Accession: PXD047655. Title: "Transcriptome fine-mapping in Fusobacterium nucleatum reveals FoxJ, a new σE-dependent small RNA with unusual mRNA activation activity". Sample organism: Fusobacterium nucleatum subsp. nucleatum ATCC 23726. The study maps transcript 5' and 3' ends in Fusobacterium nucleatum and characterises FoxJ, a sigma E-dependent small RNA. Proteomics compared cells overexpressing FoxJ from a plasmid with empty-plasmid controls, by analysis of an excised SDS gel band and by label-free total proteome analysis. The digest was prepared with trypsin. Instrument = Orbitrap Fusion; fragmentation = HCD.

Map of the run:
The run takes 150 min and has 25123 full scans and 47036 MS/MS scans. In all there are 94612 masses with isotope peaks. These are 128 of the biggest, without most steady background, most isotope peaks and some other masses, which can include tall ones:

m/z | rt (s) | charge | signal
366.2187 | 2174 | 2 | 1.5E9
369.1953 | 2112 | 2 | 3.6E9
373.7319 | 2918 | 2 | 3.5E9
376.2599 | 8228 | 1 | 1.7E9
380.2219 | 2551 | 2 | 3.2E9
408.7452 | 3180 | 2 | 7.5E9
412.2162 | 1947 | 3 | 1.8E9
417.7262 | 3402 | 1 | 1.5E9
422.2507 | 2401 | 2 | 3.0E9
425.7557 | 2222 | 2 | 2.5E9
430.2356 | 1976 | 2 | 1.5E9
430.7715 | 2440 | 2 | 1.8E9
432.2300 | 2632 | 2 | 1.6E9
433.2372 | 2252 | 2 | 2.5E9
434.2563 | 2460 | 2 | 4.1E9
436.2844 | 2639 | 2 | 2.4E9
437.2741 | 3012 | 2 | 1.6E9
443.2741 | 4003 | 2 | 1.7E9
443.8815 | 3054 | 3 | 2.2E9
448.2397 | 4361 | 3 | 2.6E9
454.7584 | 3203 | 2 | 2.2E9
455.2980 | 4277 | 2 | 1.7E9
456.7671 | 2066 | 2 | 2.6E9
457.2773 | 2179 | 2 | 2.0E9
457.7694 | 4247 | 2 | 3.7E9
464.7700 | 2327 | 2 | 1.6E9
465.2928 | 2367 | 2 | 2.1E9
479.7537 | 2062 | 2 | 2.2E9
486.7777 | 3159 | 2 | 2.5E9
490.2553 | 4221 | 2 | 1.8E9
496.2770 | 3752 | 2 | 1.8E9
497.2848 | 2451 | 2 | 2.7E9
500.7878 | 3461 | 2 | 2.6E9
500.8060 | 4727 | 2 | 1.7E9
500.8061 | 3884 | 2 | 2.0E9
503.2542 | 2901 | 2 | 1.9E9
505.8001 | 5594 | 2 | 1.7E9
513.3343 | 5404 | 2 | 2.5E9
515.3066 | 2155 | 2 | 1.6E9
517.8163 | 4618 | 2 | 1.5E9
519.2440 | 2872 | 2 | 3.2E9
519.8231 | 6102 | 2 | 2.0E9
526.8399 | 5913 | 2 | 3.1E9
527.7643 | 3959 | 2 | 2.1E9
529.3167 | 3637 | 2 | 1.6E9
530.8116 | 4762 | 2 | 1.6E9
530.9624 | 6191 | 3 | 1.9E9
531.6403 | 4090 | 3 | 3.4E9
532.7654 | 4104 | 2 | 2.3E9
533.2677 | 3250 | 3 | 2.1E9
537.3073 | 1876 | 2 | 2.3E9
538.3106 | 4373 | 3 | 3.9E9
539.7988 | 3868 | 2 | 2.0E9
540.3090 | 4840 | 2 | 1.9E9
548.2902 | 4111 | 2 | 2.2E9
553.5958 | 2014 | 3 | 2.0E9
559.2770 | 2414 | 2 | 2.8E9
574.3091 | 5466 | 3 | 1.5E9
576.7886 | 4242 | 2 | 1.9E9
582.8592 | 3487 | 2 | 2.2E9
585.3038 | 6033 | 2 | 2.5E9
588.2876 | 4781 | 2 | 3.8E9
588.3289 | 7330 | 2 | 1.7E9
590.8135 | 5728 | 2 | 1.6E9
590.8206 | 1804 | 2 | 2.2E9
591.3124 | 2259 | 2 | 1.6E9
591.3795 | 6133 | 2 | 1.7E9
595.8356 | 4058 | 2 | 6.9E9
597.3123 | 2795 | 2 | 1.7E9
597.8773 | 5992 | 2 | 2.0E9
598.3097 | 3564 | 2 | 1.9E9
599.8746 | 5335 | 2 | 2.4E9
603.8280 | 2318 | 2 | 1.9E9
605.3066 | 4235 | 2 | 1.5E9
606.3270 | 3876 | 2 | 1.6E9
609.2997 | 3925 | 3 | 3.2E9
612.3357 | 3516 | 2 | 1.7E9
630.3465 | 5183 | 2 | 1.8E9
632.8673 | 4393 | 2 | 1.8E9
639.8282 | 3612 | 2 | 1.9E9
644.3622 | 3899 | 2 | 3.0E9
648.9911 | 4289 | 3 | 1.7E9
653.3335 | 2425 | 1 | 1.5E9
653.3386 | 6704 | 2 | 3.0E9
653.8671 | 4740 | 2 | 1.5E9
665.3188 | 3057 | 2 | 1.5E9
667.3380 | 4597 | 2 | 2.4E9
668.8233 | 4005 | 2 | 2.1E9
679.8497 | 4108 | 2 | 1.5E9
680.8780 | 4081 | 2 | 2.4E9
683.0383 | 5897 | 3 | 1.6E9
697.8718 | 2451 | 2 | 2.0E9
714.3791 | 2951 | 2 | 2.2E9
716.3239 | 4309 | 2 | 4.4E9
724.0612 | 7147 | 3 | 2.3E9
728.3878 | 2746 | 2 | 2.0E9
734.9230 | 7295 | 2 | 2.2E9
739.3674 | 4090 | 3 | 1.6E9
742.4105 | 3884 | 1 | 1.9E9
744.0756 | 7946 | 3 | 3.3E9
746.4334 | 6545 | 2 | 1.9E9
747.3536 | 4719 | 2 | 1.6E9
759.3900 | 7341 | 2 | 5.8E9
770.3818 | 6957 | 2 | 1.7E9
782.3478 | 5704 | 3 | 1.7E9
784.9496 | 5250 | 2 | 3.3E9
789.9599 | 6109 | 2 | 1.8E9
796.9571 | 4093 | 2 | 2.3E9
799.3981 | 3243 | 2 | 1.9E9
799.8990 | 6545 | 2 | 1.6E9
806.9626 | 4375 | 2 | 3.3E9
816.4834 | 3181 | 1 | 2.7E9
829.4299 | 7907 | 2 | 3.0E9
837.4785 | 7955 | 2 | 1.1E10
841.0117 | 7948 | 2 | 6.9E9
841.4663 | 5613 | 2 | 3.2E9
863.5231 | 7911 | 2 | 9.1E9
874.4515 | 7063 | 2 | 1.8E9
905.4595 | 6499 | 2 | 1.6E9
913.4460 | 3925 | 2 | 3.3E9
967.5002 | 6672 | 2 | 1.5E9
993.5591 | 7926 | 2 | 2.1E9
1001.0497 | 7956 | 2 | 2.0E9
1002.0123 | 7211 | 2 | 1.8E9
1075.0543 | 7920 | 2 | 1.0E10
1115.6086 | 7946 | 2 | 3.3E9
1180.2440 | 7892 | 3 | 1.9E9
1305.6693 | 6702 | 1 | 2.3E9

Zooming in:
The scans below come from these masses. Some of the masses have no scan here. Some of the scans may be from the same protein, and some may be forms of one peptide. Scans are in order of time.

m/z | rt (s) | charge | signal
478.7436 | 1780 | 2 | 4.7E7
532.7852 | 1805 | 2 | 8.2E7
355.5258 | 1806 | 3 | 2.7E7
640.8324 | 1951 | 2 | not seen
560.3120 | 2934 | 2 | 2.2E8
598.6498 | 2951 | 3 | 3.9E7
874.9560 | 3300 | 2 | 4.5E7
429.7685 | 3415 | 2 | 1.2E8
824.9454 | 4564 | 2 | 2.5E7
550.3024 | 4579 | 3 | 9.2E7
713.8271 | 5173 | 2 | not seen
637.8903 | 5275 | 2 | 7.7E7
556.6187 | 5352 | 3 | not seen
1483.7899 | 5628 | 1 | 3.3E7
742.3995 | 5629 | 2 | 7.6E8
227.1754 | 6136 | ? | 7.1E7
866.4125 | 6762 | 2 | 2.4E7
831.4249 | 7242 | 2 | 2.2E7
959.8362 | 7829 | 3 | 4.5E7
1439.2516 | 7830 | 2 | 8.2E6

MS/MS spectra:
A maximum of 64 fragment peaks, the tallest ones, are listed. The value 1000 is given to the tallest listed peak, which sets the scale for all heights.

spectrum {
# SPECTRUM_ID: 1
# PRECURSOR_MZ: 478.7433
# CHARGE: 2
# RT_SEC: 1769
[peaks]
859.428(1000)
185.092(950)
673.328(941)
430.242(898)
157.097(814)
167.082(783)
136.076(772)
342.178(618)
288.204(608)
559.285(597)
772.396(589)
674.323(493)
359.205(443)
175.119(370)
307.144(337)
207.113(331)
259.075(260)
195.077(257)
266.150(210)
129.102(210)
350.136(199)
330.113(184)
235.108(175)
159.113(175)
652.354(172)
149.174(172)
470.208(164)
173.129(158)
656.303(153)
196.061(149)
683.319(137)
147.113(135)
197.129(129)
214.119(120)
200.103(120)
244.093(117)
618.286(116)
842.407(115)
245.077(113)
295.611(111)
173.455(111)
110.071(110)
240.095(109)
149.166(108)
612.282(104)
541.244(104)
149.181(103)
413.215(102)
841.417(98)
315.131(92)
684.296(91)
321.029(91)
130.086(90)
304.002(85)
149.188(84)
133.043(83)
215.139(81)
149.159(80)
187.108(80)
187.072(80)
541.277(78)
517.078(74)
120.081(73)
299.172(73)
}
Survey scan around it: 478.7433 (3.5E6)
ID: PSVNEAPSR
Est. probability: 99%
Next best: none close
Source protein: UTP--glucose-1-phosphate uridylyltransferase (galU, D5REW6)
Fragment ions: a2 = 157.097 | int. SV-CO = 159.113 | b2-H2O = 167.082 | y1 = 175.119 | b2 = 185.092 | int. SV = 187.108 | y4-NH3++ = 207.113 | int. VN = 214.119 | int. NE = 244.093 | b3-H2O = 266.150 | int. NEA = 315.131 | y3-NH3 = 342.178 | y3 = 359.205 | y4-NH3 = 413.215 | y4 = 430.242 | y5-H2O = 541.277 | y5 = 559.285 | y6-NH3 = 656.303 | y6 = 673.328 | y7 = 772.396 | y8-H2O = 841.417 | y8-NH3 = 842.407 | y8 = 859.428

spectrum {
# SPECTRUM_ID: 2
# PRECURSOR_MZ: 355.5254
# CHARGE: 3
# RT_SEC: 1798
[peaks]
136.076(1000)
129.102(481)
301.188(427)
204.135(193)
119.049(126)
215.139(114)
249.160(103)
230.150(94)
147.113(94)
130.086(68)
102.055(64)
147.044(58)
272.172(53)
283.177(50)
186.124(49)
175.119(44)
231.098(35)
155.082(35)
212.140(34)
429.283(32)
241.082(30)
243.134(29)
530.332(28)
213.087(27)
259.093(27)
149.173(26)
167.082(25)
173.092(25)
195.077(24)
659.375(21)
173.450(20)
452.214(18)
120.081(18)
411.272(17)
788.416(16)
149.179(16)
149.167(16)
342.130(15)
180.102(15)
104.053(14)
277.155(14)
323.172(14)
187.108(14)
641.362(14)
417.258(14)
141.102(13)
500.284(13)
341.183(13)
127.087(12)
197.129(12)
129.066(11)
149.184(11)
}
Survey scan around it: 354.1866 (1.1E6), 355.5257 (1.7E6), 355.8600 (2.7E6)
ID: YLEETKPGK
Est. probability: 99%
Next best: none close
Source protein: UTP--glucose-1-phosphate uridylyltransferase (galU, D5REW6)
Fragment ions: immonium E = 102.055 | int. PG-CO = 127.087 | y1-H2O = 129.102 | y1-NH3 = 130.086 | immonium Y = 136.076 | y1 = 147.113 | int. PG = 155.082 | y2-H2O = 186.124 | y2-NH3 = 187.108 | y2 = 204.135 | int. TK-H2O = 212.140 | int. ET-H2O = 213.087 | int. LE-CO = 215.139 | int. TK = 230.150 | int. ET = 231.098 | int. EE-H2O = 241.082 | int. LE = 243.134 | a2 = 249.160 | int. EE = 259.093 | b2 = 277.155 | y3-H2O = 283.177 | y3 = 301.188 | y4-H2O = 411.272 | y4 = 429.283 | y5 = 530.332 | y6-H2O = 641.362 | y6 = 659.375 | y7 = 788.416

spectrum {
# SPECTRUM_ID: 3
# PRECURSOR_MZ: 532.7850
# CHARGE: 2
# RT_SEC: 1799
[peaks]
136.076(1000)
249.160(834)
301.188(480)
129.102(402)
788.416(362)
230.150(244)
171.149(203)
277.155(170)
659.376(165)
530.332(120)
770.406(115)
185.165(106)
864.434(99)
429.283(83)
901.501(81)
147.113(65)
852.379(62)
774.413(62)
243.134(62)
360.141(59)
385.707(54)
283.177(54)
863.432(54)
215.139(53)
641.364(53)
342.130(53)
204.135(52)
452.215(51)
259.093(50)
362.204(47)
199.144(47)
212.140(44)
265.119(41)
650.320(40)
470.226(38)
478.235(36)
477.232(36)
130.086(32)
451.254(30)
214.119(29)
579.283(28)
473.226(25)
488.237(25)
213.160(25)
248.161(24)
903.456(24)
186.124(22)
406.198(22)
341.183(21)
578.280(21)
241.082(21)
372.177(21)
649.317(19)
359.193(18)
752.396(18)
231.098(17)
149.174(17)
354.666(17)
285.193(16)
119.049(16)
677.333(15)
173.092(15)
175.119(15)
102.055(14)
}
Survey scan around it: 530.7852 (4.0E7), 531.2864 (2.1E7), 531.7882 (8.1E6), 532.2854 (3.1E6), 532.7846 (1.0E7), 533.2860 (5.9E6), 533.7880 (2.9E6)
Same neutral mass as scan 2, at another charge and at about the same time. The peaks in common include scan 2's b2, y1, y2, y3, y4, y5, y6 and y7.
ID: YLEETKPGK
Est. probability: 99%
Next best: none close
Source protein: UTP--glucose-1-phosphate uridylyltransferase (galU, D5REW6)
Fragment ions: immonium E = 102.055 | y1-H2O = 129.102 | y1-NH3 = 130.086 | immonium Y = 136.076 | y1 = 147.113 | y2-H2O = 186.124 | y2 = 204.135 | int. TK-H2O = 212.140 | int. LE-CO = 215.139 | int. TK = 230.150 | int. ET = 231.098 | int. EE-H2O = 241.082 | int. LE = 243.134 | a2 = 249.160 | int. EE = 259.093 | b2 = 277.155 | y3-H2O = 283.177 | y3 = 301.188 | int. ETK-H2O = 341.183 | int. EET-H2O = 342.130 | int. ETK = 359.193 | int. EET = 360.141 | int. LEE = 372.177 | y7-H2O++ = 385.707 | b3 = 406.198 | y4 = 429.283 | y8++ = 451.254 | int. LEET = 473.226 | int. EETK = 488.237 | y5 = 530.332 | y6-H2O = 641.364 | y6 = 659.376 | y7-H2O = 770.406 | y7 = 788.416 | y8 = 901.501

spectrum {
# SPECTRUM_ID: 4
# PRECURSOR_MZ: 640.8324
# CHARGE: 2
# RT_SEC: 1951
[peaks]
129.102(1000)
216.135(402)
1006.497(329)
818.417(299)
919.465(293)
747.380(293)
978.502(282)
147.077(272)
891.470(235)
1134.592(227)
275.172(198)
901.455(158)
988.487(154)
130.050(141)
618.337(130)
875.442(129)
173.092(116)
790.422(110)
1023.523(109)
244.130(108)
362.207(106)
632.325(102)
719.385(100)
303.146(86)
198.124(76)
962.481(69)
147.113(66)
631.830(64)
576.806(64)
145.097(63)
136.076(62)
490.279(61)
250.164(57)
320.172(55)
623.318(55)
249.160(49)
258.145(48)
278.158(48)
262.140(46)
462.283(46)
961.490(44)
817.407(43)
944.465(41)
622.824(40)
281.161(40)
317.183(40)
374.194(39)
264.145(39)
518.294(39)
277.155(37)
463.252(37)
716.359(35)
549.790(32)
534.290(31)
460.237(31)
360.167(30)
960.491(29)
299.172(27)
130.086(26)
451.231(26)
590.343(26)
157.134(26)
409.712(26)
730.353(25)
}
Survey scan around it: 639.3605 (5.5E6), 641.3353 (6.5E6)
ID: YRGIQEATSKQ
Est. probability: 99%
Next best: none close
Source protein: VacJ-like protein (HMPREF0397_2113, D5RFX8)
Fragment ions: y1-NH3 = 130.050 | immonium Y = 136.076 | int. AT-CO = 145.097 | y1 = 147.077 | int. AT = 173.092 | int. SK-H2O = 198.124 | int. SK = 216.135 | y2-NH3 = 258.145 | y2 = 275.172 | int. GIQ = 299.172 | b2-NH3 = 303.146 | int. TSK = 317.183 | b2 = 320.172 | b3-NH3 = 360.167 | y3 = 362.207 | b6++ = 374.194 | b7++ = 409.712 | b8-H2O++ = 451.231 | b8++ = 460.237 | a4 = 462.283 | y4 = 463.252 | b4 = 490.279 | y5 = 534.290 | a5 = 590.343 | b5 = 618.337 | parent-H2O++ = 631.830 | parent-NH3++ = 632.325 | a6 = 719.385 | b6-NH3 = 730.353 | b6 = 747.380 | a7 = 790.422 | b7 = 818.417 | a8 = 891.470 | b8-H2O = 901.455 | b8 = 919.465 | y9-NH3 = 944.465 | y9 = 961.490 | a9 = 978.502 | b9-H2O = 988.487 | b9 = 1006.497 | b10 = 1134.592

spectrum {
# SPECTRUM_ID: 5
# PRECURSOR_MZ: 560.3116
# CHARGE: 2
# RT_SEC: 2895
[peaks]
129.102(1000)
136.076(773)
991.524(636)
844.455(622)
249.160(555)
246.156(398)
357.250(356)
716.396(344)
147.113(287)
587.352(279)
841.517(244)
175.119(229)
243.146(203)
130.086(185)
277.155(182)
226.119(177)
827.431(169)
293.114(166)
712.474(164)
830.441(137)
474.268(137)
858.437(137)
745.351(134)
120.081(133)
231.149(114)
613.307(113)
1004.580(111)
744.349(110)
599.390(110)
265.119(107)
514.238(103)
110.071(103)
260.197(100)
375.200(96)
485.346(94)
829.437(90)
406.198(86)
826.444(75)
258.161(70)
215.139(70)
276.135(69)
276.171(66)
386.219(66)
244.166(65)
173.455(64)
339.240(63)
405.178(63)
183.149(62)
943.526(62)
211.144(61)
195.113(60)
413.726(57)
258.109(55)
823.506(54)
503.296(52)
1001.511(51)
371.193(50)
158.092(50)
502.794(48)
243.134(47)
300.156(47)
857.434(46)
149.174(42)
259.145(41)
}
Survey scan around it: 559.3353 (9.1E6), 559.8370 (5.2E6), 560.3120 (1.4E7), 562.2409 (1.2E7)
ID: KFQELVEAR
Est. probability: 99%
Next best: none close
Source protein: Chaperone protein DnaK (dnaK, Q8RH05)
Fragment ions: immonium F = 120.081 | y1-NH3 = 158.092 | y1 = 175.119 | y2 = 246.156 | b2-H2O = 258.161 | b2-NH3 = 259.145 | b2 = 276.171 | int. VEA = 300.156 | int. QEL = 371.193 | y3 = 375.200 | b3-H2O = 386.219 | int. FQE = 405.178 | y7-H2O++ = 413.726 | y4 = 474.268 | y5 = 587.352 | y6 = 716.396 | y7-H2O = 826.444 | y7-NH3 = 827.431 | y7 = 844.455 | y8 = 991.524
Another precursor seems to contribute: IYEINKPIK, charge 2, m/z 559.34; its peaks: y1 = 147.113 | y2 = 260.197 | b2 = 277.155 | y3 = 357.250 | b3 = 406.198 | y4 = 485.346 | y5 = 599.390 | y6 = 712.474 | y7 = 841.517 | y8 = 1004.580

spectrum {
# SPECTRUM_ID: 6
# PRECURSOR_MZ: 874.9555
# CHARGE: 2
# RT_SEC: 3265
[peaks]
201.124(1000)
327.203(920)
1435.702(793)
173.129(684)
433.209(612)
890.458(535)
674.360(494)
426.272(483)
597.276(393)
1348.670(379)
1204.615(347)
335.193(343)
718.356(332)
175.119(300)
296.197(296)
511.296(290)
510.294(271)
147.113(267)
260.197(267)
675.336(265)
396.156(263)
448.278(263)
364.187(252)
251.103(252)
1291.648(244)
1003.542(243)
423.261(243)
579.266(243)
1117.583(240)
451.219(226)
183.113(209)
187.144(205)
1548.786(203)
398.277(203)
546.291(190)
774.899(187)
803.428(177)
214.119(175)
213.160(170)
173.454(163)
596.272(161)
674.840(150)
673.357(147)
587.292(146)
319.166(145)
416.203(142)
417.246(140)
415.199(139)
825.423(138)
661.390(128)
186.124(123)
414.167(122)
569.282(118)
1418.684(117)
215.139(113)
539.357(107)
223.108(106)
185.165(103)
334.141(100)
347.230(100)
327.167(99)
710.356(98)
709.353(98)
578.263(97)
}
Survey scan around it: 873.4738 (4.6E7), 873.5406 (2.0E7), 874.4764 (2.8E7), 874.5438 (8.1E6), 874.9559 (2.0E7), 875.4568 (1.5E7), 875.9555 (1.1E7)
ID: VTISGSSNLSKEEIER
Est. probability: 99%
Next best: none close
Source protein: Chaperone protein DnaK (dnaK, Q8RH05)
Fragment ions: a2 = 173.129 | y1 = 175.119 | b2-H2O = 183.113 | int. TI-CO = 187.144 | b2 = 201.124 | int. TI = 215.139 | b3-H2O = 296.197 | y3 = 417.246 | y4 = 546.291 | y12++ = 674.840 | y5 = 675.336 | y13-H2O++ = 709.353 | y13++ = 718.356 | y14++ = 774.899 | y6 = 803.428 | y15++ = 825.423 | y7 = 890.458 | y8 = 1003.542 | y9 = 1117.583 | y10 = 1204.615 | y11 = 1291.648 | y12 = 1348.670 | y13-NH3 = 1418.684 | y13 = 1435.702 | y14 = 1548.786

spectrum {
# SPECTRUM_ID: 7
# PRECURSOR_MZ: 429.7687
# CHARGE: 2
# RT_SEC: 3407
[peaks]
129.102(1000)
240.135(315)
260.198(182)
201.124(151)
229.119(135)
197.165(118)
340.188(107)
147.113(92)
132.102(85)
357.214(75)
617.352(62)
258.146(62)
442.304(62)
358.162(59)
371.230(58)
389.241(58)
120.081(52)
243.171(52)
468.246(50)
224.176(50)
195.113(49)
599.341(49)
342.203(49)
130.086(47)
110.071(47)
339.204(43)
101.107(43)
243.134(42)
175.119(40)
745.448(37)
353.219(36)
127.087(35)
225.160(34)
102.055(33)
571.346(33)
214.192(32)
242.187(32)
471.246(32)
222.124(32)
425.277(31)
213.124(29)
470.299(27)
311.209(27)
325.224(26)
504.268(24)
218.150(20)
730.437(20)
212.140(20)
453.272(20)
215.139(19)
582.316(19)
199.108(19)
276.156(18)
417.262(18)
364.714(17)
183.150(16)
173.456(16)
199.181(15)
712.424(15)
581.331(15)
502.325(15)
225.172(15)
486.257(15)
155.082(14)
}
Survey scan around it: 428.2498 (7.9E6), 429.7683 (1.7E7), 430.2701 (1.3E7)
ID: KLDIEKI
Est. probability: 98%
Next best: none close
Source protein: UTP--glucose-1-phosphate uridylyltransferase (galU, D5REW6)
Fragment ions: a1 = 101.107 | immonium E = 102.055 | y1 = 132.102 | a2 = 214.192 | b2-H2O = 224.176 | b2-NH3 = 225.160 | b2 = 242.187 | y2-NH3 = 243.171 | y2 = 260.198 | b3-H2O = 339.204 | b3-NH3 = 340.188 | int. LDI = 342.203 | b3 = 357.214 | int. DIE = 358.162 | y3-H2O = 371.230 | y3 = 389.241 | a4 = 442.304 | b4-NH3 = 453.272 | b4 = 470.299 | int. LDIE = 471.246 | int. DIEK = 486.257 | y4 = 502.325 | a5 = 571.346 | b5-H2O = 581.331 | b5-NH3 = 582.316 | b5 = 599.341 | y5 = 617.352 | y6-H2O = 712.424 | y6 = 730.437

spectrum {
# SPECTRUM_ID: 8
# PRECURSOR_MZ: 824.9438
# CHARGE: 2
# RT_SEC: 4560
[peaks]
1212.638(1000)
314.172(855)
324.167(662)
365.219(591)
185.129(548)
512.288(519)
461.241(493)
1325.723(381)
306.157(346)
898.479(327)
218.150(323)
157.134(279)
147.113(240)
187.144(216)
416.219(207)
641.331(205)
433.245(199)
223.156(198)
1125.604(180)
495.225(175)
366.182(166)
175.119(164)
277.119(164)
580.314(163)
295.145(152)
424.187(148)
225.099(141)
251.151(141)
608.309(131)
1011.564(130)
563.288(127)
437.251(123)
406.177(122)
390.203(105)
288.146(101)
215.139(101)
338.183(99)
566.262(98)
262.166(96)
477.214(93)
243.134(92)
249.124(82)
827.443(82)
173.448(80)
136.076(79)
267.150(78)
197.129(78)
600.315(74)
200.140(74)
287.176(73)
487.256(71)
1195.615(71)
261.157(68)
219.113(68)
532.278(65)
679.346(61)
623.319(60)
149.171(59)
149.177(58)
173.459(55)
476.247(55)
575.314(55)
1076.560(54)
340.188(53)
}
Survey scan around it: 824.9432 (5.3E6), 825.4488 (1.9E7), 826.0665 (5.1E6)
ID: VSHISNIANIYYVR
Est. probability: 99%
Next best: none close
Source protein: UTP--glucose-1-phosphate uridylyltransferase (galU, D5REW6)
Fragment ions: immonium Y = 136.076 | y1 = 175.119 | b3-H2O = 306.157 | b3 = 324.167 | int. SHI = 338.183 | b4 = 437.251 | y4 = 600.315 | b12-H2O++ = 679.346 | y6 = 827.443 | y7 = 898.479 | y8 = 1011.564 | y9 = 1125.604 | b11-NH3 = 1195.615 | b11 = 1212.638 | y11 = 1325.723

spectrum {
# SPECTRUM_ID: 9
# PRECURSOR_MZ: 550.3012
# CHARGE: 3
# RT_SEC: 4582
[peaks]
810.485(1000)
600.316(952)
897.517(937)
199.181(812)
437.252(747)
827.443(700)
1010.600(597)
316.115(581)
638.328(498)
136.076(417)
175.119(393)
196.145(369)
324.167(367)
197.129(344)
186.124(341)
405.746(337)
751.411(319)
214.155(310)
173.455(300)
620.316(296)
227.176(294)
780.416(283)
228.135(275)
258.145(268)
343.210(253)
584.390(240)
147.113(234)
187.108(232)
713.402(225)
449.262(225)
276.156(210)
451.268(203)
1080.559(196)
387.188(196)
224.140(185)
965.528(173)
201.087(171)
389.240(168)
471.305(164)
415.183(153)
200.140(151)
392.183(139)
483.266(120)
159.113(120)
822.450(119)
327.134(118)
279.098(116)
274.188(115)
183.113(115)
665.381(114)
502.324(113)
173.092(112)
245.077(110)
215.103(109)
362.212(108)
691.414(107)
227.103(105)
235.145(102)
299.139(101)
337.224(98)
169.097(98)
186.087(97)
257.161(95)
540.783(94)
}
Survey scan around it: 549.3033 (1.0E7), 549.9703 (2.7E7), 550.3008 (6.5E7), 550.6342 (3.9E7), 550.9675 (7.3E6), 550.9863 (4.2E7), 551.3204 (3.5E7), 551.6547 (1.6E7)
The same neutral mass as scan 8, at another charge and at about the same time. Recurring here: that scan's b3, b4, y1, y4 and y6.
ID: VSHISNIANIYYVR
Est. probability: 99%
Next best: none close
Source protein: UTP--glucose-1-phosphate uridylyltransferase (galU, D5REW6)
Fragment ions: immonium Y = 136.076 | a2 = 159.113 | b2-H2O = 169.097 | y1 = 175.119 | b2 = 187.108 | y2-NH3 = 257.161 | y2 = 274.188 | b3 = 324.167 | b4 = 437.252 | y4 = 600.316 | b6-H2O = 620.316 | b6 = 638.328 | y5 = 713.402 | b7 = 751.411 | b8 = 822.450 | y6 = 827.443
Another precursor seems to contribute: IIAEDVLSPEIKPAR, charge 3, m/z 550.99; its peaks: b2 = 227.176 | y3 = 343.210 | y4 = 471.305 | y5 = 584.390 | y7 = 810.485 | y8 = 897.517 | y9 = 1010.600

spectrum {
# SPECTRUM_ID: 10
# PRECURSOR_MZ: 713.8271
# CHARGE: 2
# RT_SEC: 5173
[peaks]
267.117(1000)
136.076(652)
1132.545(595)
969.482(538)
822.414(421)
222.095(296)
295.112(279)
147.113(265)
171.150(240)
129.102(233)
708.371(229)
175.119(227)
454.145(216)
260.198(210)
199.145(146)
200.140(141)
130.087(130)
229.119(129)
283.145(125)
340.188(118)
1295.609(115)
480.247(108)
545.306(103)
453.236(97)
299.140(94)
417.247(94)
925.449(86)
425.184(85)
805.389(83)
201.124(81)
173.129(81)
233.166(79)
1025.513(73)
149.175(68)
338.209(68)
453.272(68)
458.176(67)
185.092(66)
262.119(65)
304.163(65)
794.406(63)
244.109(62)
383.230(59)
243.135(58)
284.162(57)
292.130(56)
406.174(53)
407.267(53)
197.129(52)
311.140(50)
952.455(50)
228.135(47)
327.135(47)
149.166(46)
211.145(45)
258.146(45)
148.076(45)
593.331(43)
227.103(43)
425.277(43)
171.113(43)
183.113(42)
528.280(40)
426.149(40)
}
ID: MYYFNYQIER
Est. probability: 99%
Next best: none close
Source protein: VacJ-like protein (HMPREF0397_2113, D5RFX8)
Fragment ions: immonium Y = 136.076 | y1 = 175.119 | int. IE = 243.135 | int. FN = 262.119 | a2 = 267.117 | int. YF-CO = 283.145 | int. YQ = 292.130 | b2 = 295.112 | int. YY-CO = 299.140 | y2 = 304.163 | int. YF = 311.140 | int. YY = 327.135 | int. NYQ = 406.174 | y3 = 417.247 | int. YFN = 425.184 | b3 = 458.176 | y4-NH3 = 528.280 | y4 = 545.306 | y5 = 708.371 | y6-NH3 = 805.389 | y6 = 822.414 | y7-NH3 = 952.455 | y7 = 969.482 | y8 = 1132.545 | y9 = 1295.609

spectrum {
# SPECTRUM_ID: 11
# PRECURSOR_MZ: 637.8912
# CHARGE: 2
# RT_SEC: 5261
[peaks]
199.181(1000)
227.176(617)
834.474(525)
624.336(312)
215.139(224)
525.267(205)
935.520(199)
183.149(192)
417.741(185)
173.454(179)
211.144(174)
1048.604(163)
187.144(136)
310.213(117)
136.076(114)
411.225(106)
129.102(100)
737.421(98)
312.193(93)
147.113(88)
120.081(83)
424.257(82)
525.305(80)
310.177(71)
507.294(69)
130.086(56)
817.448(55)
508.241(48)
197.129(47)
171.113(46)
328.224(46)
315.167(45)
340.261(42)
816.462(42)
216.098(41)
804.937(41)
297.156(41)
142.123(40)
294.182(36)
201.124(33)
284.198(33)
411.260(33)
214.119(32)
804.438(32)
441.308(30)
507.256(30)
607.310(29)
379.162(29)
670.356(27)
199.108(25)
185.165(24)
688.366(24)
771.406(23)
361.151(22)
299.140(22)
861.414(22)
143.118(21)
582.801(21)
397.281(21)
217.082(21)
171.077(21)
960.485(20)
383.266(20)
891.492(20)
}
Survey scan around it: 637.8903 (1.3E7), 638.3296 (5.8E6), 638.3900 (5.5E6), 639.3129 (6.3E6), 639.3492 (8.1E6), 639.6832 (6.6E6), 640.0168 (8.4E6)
ID: LIITPIVNTYK
Est. probability: 70%
Next best: LLITPIVNTYK, probability 25%
Source protein: VacJ-like protein (HMPREF0397_2113, D5RFX8)
Fragment ions for the leading candidate: y1-H2O = 129.102 | y1-NH3 = 130.086 | immonium Y = 136.076 | y1 = 147.113 | int. TP-CO = 171.113 | int. PI-CO = 183.149 | int. IT-CO = 187.144 | int. IT-H2O = 197.129 | int. TP = 199.108 | a2 = 199.181 | int. PI = 211.144 | int. VN = 214.119 | int. IT = 215.139 | int. NT = 216.098 | b2 = 227.176 | int. ITP-H2O = 294.182 | int. VNT-H2O = 297.156 | y2 = 310.177 | int. PIV = 310.213 | int. ITP = 312.193 | int. VNT = 315.167 | int. IIT = 328.224 | b3 = 340.261 | int. NTY-H2O = 361.151 | int. NTY = 379.162 | y3 = 411.225 | int. TPIV = 411.260 | y7++ = 417.741 | int. PIVN = 424.257 | b4 = 441.308 | y4-H2O = 507.256 | y4-NH3 = 508.241 | y4 = 525.267 | int. PIVNT = 525.305 | y5-NH3 = 607.310 | y5 = 624.336 | int. PIVNTY = 688.366 | y6 = 737.421 | y7-H2O = 816.462 | y7-NH3 = 817.448 | y7 = 834.474 | y8 = 935.520 | y9 = 1048.604

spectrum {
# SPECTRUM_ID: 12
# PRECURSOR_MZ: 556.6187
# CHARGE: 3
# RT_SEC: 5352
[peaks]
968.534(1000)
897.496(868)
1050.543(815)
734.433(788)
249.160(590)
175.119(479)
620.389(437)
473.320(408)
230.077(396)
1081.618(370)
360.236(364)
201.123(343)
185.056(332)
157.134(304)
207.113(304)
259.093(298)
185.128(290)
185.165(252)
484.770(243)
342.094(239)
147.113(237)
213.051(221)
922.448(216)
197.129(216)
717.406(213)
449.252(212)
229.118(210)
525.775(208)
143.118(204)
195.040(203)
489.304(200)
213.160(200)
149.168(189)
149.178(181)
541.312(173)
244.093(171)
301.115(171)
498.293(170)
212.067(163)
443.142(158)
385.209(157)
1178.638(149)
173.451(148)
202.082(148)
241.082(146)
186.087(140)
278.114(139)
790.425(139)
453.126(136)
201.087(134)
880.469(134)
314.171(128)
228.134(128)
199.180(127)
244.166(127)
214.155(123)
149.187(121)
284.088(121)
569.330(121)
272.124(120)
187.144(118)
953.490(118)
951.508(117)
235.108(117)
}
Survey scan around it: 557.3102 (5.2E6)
ID: DNEEVLAYNFIGKR
Est. probability: 99%
Next best: none close
Source protein: UTP--glucose-1-phosphate uridylyltransferase (galU, D5REW6)
Fragment ions: int. LA-CO = 157.134 | y1 = 175.119 | int. LA = 185.128 | int. VL-CO = 185.165 | int. EV-CO = 201.123 | a2 = 202.082 | int. AY-CO = 207.113 | b2-H2O = 212.067 | b2-NH3 = 213.051 | int. VL = 213.160 | int. EV = 229.118 | b2 = 230.077 | int. AY = 235.108 | int. EE-H2O = 241.082 | int. NE = 244.093 | int. EE = 259.093 | int. YN = 278.114 | b3-NH3 = 342.094 | y3 = 360.236 | y7++ = 449.252 | y4 = 473.320 | y8++ = 484.770 | y9++ = 541.312 | y5 = 620.389 | y6-NH3 = 717.406 | y6 = 734.433 | y7-NH3 = 880.469 | y7 = 897.496 | y8-NH3 = 951.508 | y8 = 968.534 | y9 = 1081.618
Another precursor seems to contribute: YIQLGQDIIKPYNEMIRK, charge 4, m/z 556.31; its peaks: y1 = 147.113 | y6 = 790.425 | y7 = 953.490 | y8 = 1050.543 | y9 = 1178.638

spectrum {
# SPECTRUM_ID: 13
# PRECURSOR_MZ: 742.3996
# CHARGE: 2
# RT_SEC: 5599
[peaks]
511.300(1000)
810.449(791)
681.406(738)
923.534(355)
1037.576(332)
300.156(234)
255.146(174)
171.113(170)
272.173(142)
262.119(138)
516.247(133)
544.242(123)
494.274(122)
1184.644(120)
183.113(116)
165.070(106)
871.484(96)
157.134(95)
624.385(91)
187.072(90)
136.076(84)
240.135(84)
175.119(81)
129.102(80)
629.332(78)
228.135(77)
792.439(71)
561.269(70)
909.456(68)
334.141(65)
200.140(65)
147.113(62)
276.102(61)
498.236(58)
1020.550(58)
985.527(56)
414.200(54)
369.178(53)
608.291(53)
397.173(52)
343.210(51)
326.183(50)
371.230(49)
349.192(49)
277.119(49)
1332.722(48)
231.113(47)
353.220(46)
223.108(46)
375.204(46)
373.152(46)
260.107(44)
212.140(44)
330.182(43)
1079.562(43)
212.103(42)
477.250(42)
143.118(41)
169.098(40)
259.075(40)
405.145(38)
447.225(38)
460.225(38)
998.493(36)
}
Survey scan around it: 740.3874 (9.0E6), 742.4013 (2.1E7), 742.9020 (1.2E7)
ID: LGEFNLEGIPAAPR
Est. probability: 99%
Next best: none close
Source protein: Chaperone protein DnaK (dnaK, Q8RH05)
Fragment ions: a2 = 143.118 | int. PA = 169.098 | b2 = 171.113 | y1 = 175.119 | int. GE = 187.072 | int. NL-CO = 200.140 | int. NL = 228.135 | int. PAA = 240.135 | y2-NH3 = 255.146 | int. FN = 262.119 | y2 = 272.173 | int. EF = 277.119 | b3 = 300.156 | y3-NH3 = 326.183 | int. GEF = 334.141 | y3 = 343.210 | int. IPAA = 353.220 | int. FNL = 375.204 | int. NLEG = 414.200 | b4 = 447.225 | y5-NH3 = 494.274 | y5 = 511.300 | b5-NH3 = 544.242 | b5 = 561.269 | y6 = 624.385 | y7 = 681.406 | y8-H2O = 792.439 | y8 = 810.449 | y9 = 923.534 | y10-NH3 = 1020.550 | y10 = 1037.576 | y11 = 1184.644
Another precursor seems to contribute: M(ox)QEGLTSLMQMAK, charge 2, m/z 742.35; its peaks: y1 = 147.113 | b2 = 276.102 | y3 = 349.192 | b3 = 405.145 | y4 = 477.250 | y5 = 608.291 | y8 = 909.456 | y10 = 1079.562

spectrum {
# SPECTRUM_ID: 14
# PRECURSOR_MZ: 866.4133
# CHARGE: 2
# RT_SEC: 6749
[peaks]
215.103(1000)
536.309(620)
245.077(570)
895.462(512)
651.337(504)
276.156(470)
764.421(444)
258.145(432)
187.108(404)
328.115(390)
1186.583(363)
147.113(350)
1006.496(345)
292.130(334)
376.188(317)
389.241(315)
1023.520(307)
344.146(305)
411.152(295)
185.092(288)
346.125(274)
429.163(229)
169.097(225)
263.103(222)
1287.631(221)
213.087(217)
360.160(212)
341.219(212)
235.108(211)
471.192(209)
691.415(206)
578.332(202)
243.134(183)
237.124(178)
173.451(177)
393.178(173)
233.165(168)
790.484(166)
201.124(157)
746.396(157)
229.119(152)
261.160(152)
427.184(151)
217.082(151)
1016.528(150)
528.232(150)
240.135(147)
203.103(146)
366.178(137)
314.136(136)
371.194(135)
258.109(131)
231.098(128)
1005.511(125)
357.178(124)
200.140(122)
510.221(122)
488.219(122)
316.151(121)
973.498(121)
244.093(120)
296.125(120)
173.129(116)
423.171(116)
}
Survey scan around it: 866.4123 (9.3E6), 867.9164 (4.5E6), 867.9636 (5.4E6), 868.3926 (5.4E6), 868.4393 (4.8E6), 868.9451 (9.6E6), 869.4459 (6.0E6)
ID: VDETTYQMLDFLEK
Est. probability: 99%
Next best: none close
Source protein: UTP--glucose-1-phosphate uridylyltransferase (galU, D5REW6)
Fragment ions: y1 = 147.113 | int. TT-H2O = 185.092 | a2 = 187.108 | int. LD-CO = 201.124 | int. TT = 203.103 | int. ET-H2O = 213.087 | b2 = 215.103 | int. DE-CO = 217.082 | int. LD = 229.119 | int. ET = 231.098 | int. FL-CO = 233.165 | int. DF-CO = 235.108 | int. LE = 243.134 | int. DE = 245.077 | y2-H2O = 258.145 | int. FL = 261.160 | int. DF = 263.103 | y2 = 276.156 | int. YQ = 292.130 | a3 = 316.151 | int. DET-H2O = 328.115 | b3 = 344.146 | int. DET = 346.125 | int. MLD = 360.160 | int. LDF = 376.188 | y3 = 389.241 | int. TYQ = 393.178 | int. YQM = 423.171 | b4-H2O = 427.184 | int. QMLD = 488.219 | b5-H2O = 528.232 | y4 = 536.309 | y5 = 651.337 | y6 = 764.421 | y7 = 895.462 | y8-H2O = 1005.511 | y8-NH3 = 1006.496 | y8 = 1023.520 | y9 = 1186.583 | y10 = 1287.631

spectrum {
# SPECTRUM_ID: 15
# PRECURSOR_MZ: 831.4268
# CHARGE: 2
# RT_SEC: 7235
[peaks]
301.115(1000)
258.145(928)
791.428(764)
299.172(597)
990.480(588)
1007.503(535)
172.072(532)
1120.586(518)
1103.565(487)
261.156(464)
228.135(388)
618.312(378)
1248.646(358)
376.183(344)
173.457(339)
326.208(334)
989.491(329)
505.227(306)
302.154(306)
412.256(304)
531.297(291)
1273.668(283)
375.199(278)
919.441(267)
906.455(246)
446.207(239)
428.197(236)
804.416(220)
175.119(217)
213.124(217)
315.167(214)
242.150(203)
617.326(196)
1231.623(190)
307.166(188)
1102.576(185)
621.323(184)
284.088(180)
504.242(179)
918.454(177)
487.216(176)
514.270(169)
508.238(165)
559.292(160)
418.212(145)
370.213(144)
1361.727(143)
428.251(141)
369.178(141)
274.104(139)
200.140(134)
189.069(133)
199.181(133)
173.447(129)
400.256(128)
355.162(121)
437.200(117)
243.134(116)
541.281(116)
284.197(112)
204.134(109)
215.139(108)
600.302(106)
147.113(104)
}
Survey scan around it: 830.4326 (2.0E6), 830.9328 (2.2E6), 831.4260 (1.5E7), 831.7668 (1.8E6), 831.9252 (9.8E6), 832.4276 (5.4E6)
ID: NGEIQLTDGILAMMR
Est. probability: 90%
Next best: none close
Source protein: UTP--glucose-1-phosphate uridylyltransferase (galU, D5REW6)
Fragment ions: b2 = 172.072 | y1 = 175.119 | int. TDG = 274.104 | b3-NH3 = 284.088 | int. GIL = 284.197 | b3 = 301.115 | y3 = 437.200 | y4 = 508.238 | y5 = 621.323 | y7 = 791.428 | y8 = 906.455 | y9-H2O = 989.491 | y9-NH3 = 990.480 | y9 = 1007.503 | y10-H2O = 1102.576 | y10-NH3 = 1103.565 | y10 = 1120.586 | y11-NH3 = 1231.623 | y11 = 1248.646 | y12 = 1361.727

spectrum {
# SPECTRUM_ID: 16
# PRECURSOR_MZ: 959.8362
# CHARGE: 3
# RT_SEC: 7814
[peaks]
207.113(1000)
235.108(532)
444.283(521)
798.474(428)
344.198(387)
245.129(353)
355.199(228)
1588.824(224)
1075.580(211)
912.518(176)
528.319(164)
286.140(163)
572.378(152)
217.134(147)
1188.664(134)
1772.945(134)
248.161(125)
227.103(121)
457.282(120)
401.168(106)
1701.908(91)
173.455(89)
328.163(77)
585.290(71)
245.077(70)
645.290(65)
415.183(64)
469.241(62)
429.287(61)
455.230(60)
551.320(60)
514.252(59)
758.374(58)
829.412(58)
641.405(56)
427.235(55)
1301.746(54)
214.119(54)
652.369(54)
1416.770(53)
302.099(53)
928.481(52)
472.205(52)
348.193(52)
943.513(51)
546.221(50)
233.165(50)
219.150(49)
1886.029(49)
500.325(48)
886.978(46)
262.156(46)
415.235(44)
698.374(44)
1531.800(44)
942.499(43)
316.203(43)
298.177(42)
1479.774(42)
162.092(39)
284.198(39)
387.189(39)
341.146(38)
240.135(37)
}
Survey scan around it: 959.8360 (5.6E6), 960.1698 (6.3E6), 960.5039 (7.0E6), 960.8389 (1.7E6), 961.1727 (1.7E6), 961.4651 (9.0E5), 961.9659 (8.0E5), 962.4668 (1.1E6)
ID: SFIGDEPFVIALGDDIIYNPEKPVTK
Est. probability: 99%
Next best: none close
Source protein: UTP--glucose-1-phosphate uridylyltransferase (galU, D5REW6)
Fragment ions: a2 = 207.113 | int. PF-CO = 217.134 | int. EP = 227.103 | b2 = 235.108 | int. DE = 245.077 | int. PF = 245.129 | y2 = 248.161 | int. VIA = 284.198 | int. IGD = 286.140 | int. PVT = 298.177 | int. GDE = 302.099 | int. NPE = 341.146 | int. PFV = 344.198 | b3 = 348.193 | int. PEK = 355.199 | int. LGDD = 401.168 | int. IGDE = 415.183 | y4 = 444.283 | int. PFVI = 457.282 | int. NPEK = 469.241 | int. PFVIA = 528.319 | int. PEKPV = 551.320 | y5 = 572.378 | int. PFVIAL = 641.405 | int. PEKPVT = 652.369 | y7 = 798.474 | y16++ = 886.978 | y8 = 912.518 | y17++ = 943.513 | y9 = 1075.580 | y10 = 1188.664 | y11 = 1301.746 | y12 = 1416.770 | y13 = 1531.800 | y14 = 1588.824 | y15 = 1701.908 | y16 = 1772.945 | y17 = 1886.029

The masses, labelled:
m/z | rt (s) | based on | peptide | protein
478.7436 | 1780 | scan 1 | PSVNEAPSR | galU
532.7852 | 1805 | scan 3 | YLEETKPGK | galU
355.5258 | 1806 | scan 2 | YLEETKPGK | galU
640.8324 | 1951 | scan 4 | YRGIQEATSKQ | VacJ-like protein (D5RFX8)
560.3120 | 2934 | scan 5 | KFQELVEAR | dnaK
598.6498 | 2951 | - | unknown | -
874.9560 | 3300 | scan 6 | VTISGSSNLSKEEIER | dnaK
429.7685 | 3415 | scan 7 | KLDIEKI | galU
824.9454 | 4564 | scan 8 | VSHISNIANIYYVR | galU
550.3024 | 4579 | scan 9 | VSHISNIANIYYVR | galU
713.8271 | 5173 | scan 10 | MYYFNYQIER | VacJ-like protein (D5RFX8)
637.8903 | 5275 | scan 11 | LIITPIVNTYK (I or L uncertain) | VacJ-like protein (D5RFX8)
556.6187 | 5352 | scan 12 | DNEEVLAYNFIGKR | galU
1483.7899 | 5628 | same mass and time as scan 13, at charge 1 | LGEFNLEGIPAAPR | dnaK
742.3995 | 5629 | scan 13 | LGEFNLEGIPAAPR | dnaK
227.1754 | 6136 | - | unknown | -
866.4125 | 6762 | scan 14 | VDETTYQMLDFLEK | galU
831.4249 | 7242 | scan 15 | NGEIQLTDGILAMMR | galU
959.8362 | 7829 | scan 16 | SFIGDEPFVIALGDDIIYNPEKPVTK | galU
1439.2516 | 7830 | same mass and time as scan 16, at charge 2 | SFIGDEPFVIALGDDIIYNPEKPVTK | galU

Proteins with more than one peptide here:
- Scans 1, 2, 3, 7, 8, 9, 12, 14, 15 and 16: 8 peptides of UTP--glucose-1-phosphate uridylyltransferase (galU, D5REW6). These scans cover residues 97-110, 126-151, 187-209, 225-262 and 295-301 of its 301 residues.
- Scans 4, 10 and 11: 3 peptides of VacJ-like protein (HMPREF0397_2113, D5RFX8). These scans cover residues 63-83 and 250-260 of its 260 residues.
- Scans 5, 6 and 13: 3 peptides of Chaperone protein DnaK (dnaK, Q8RH05). These scans cover residues 425-438, 470-485 and 499-507 of its 607 residues.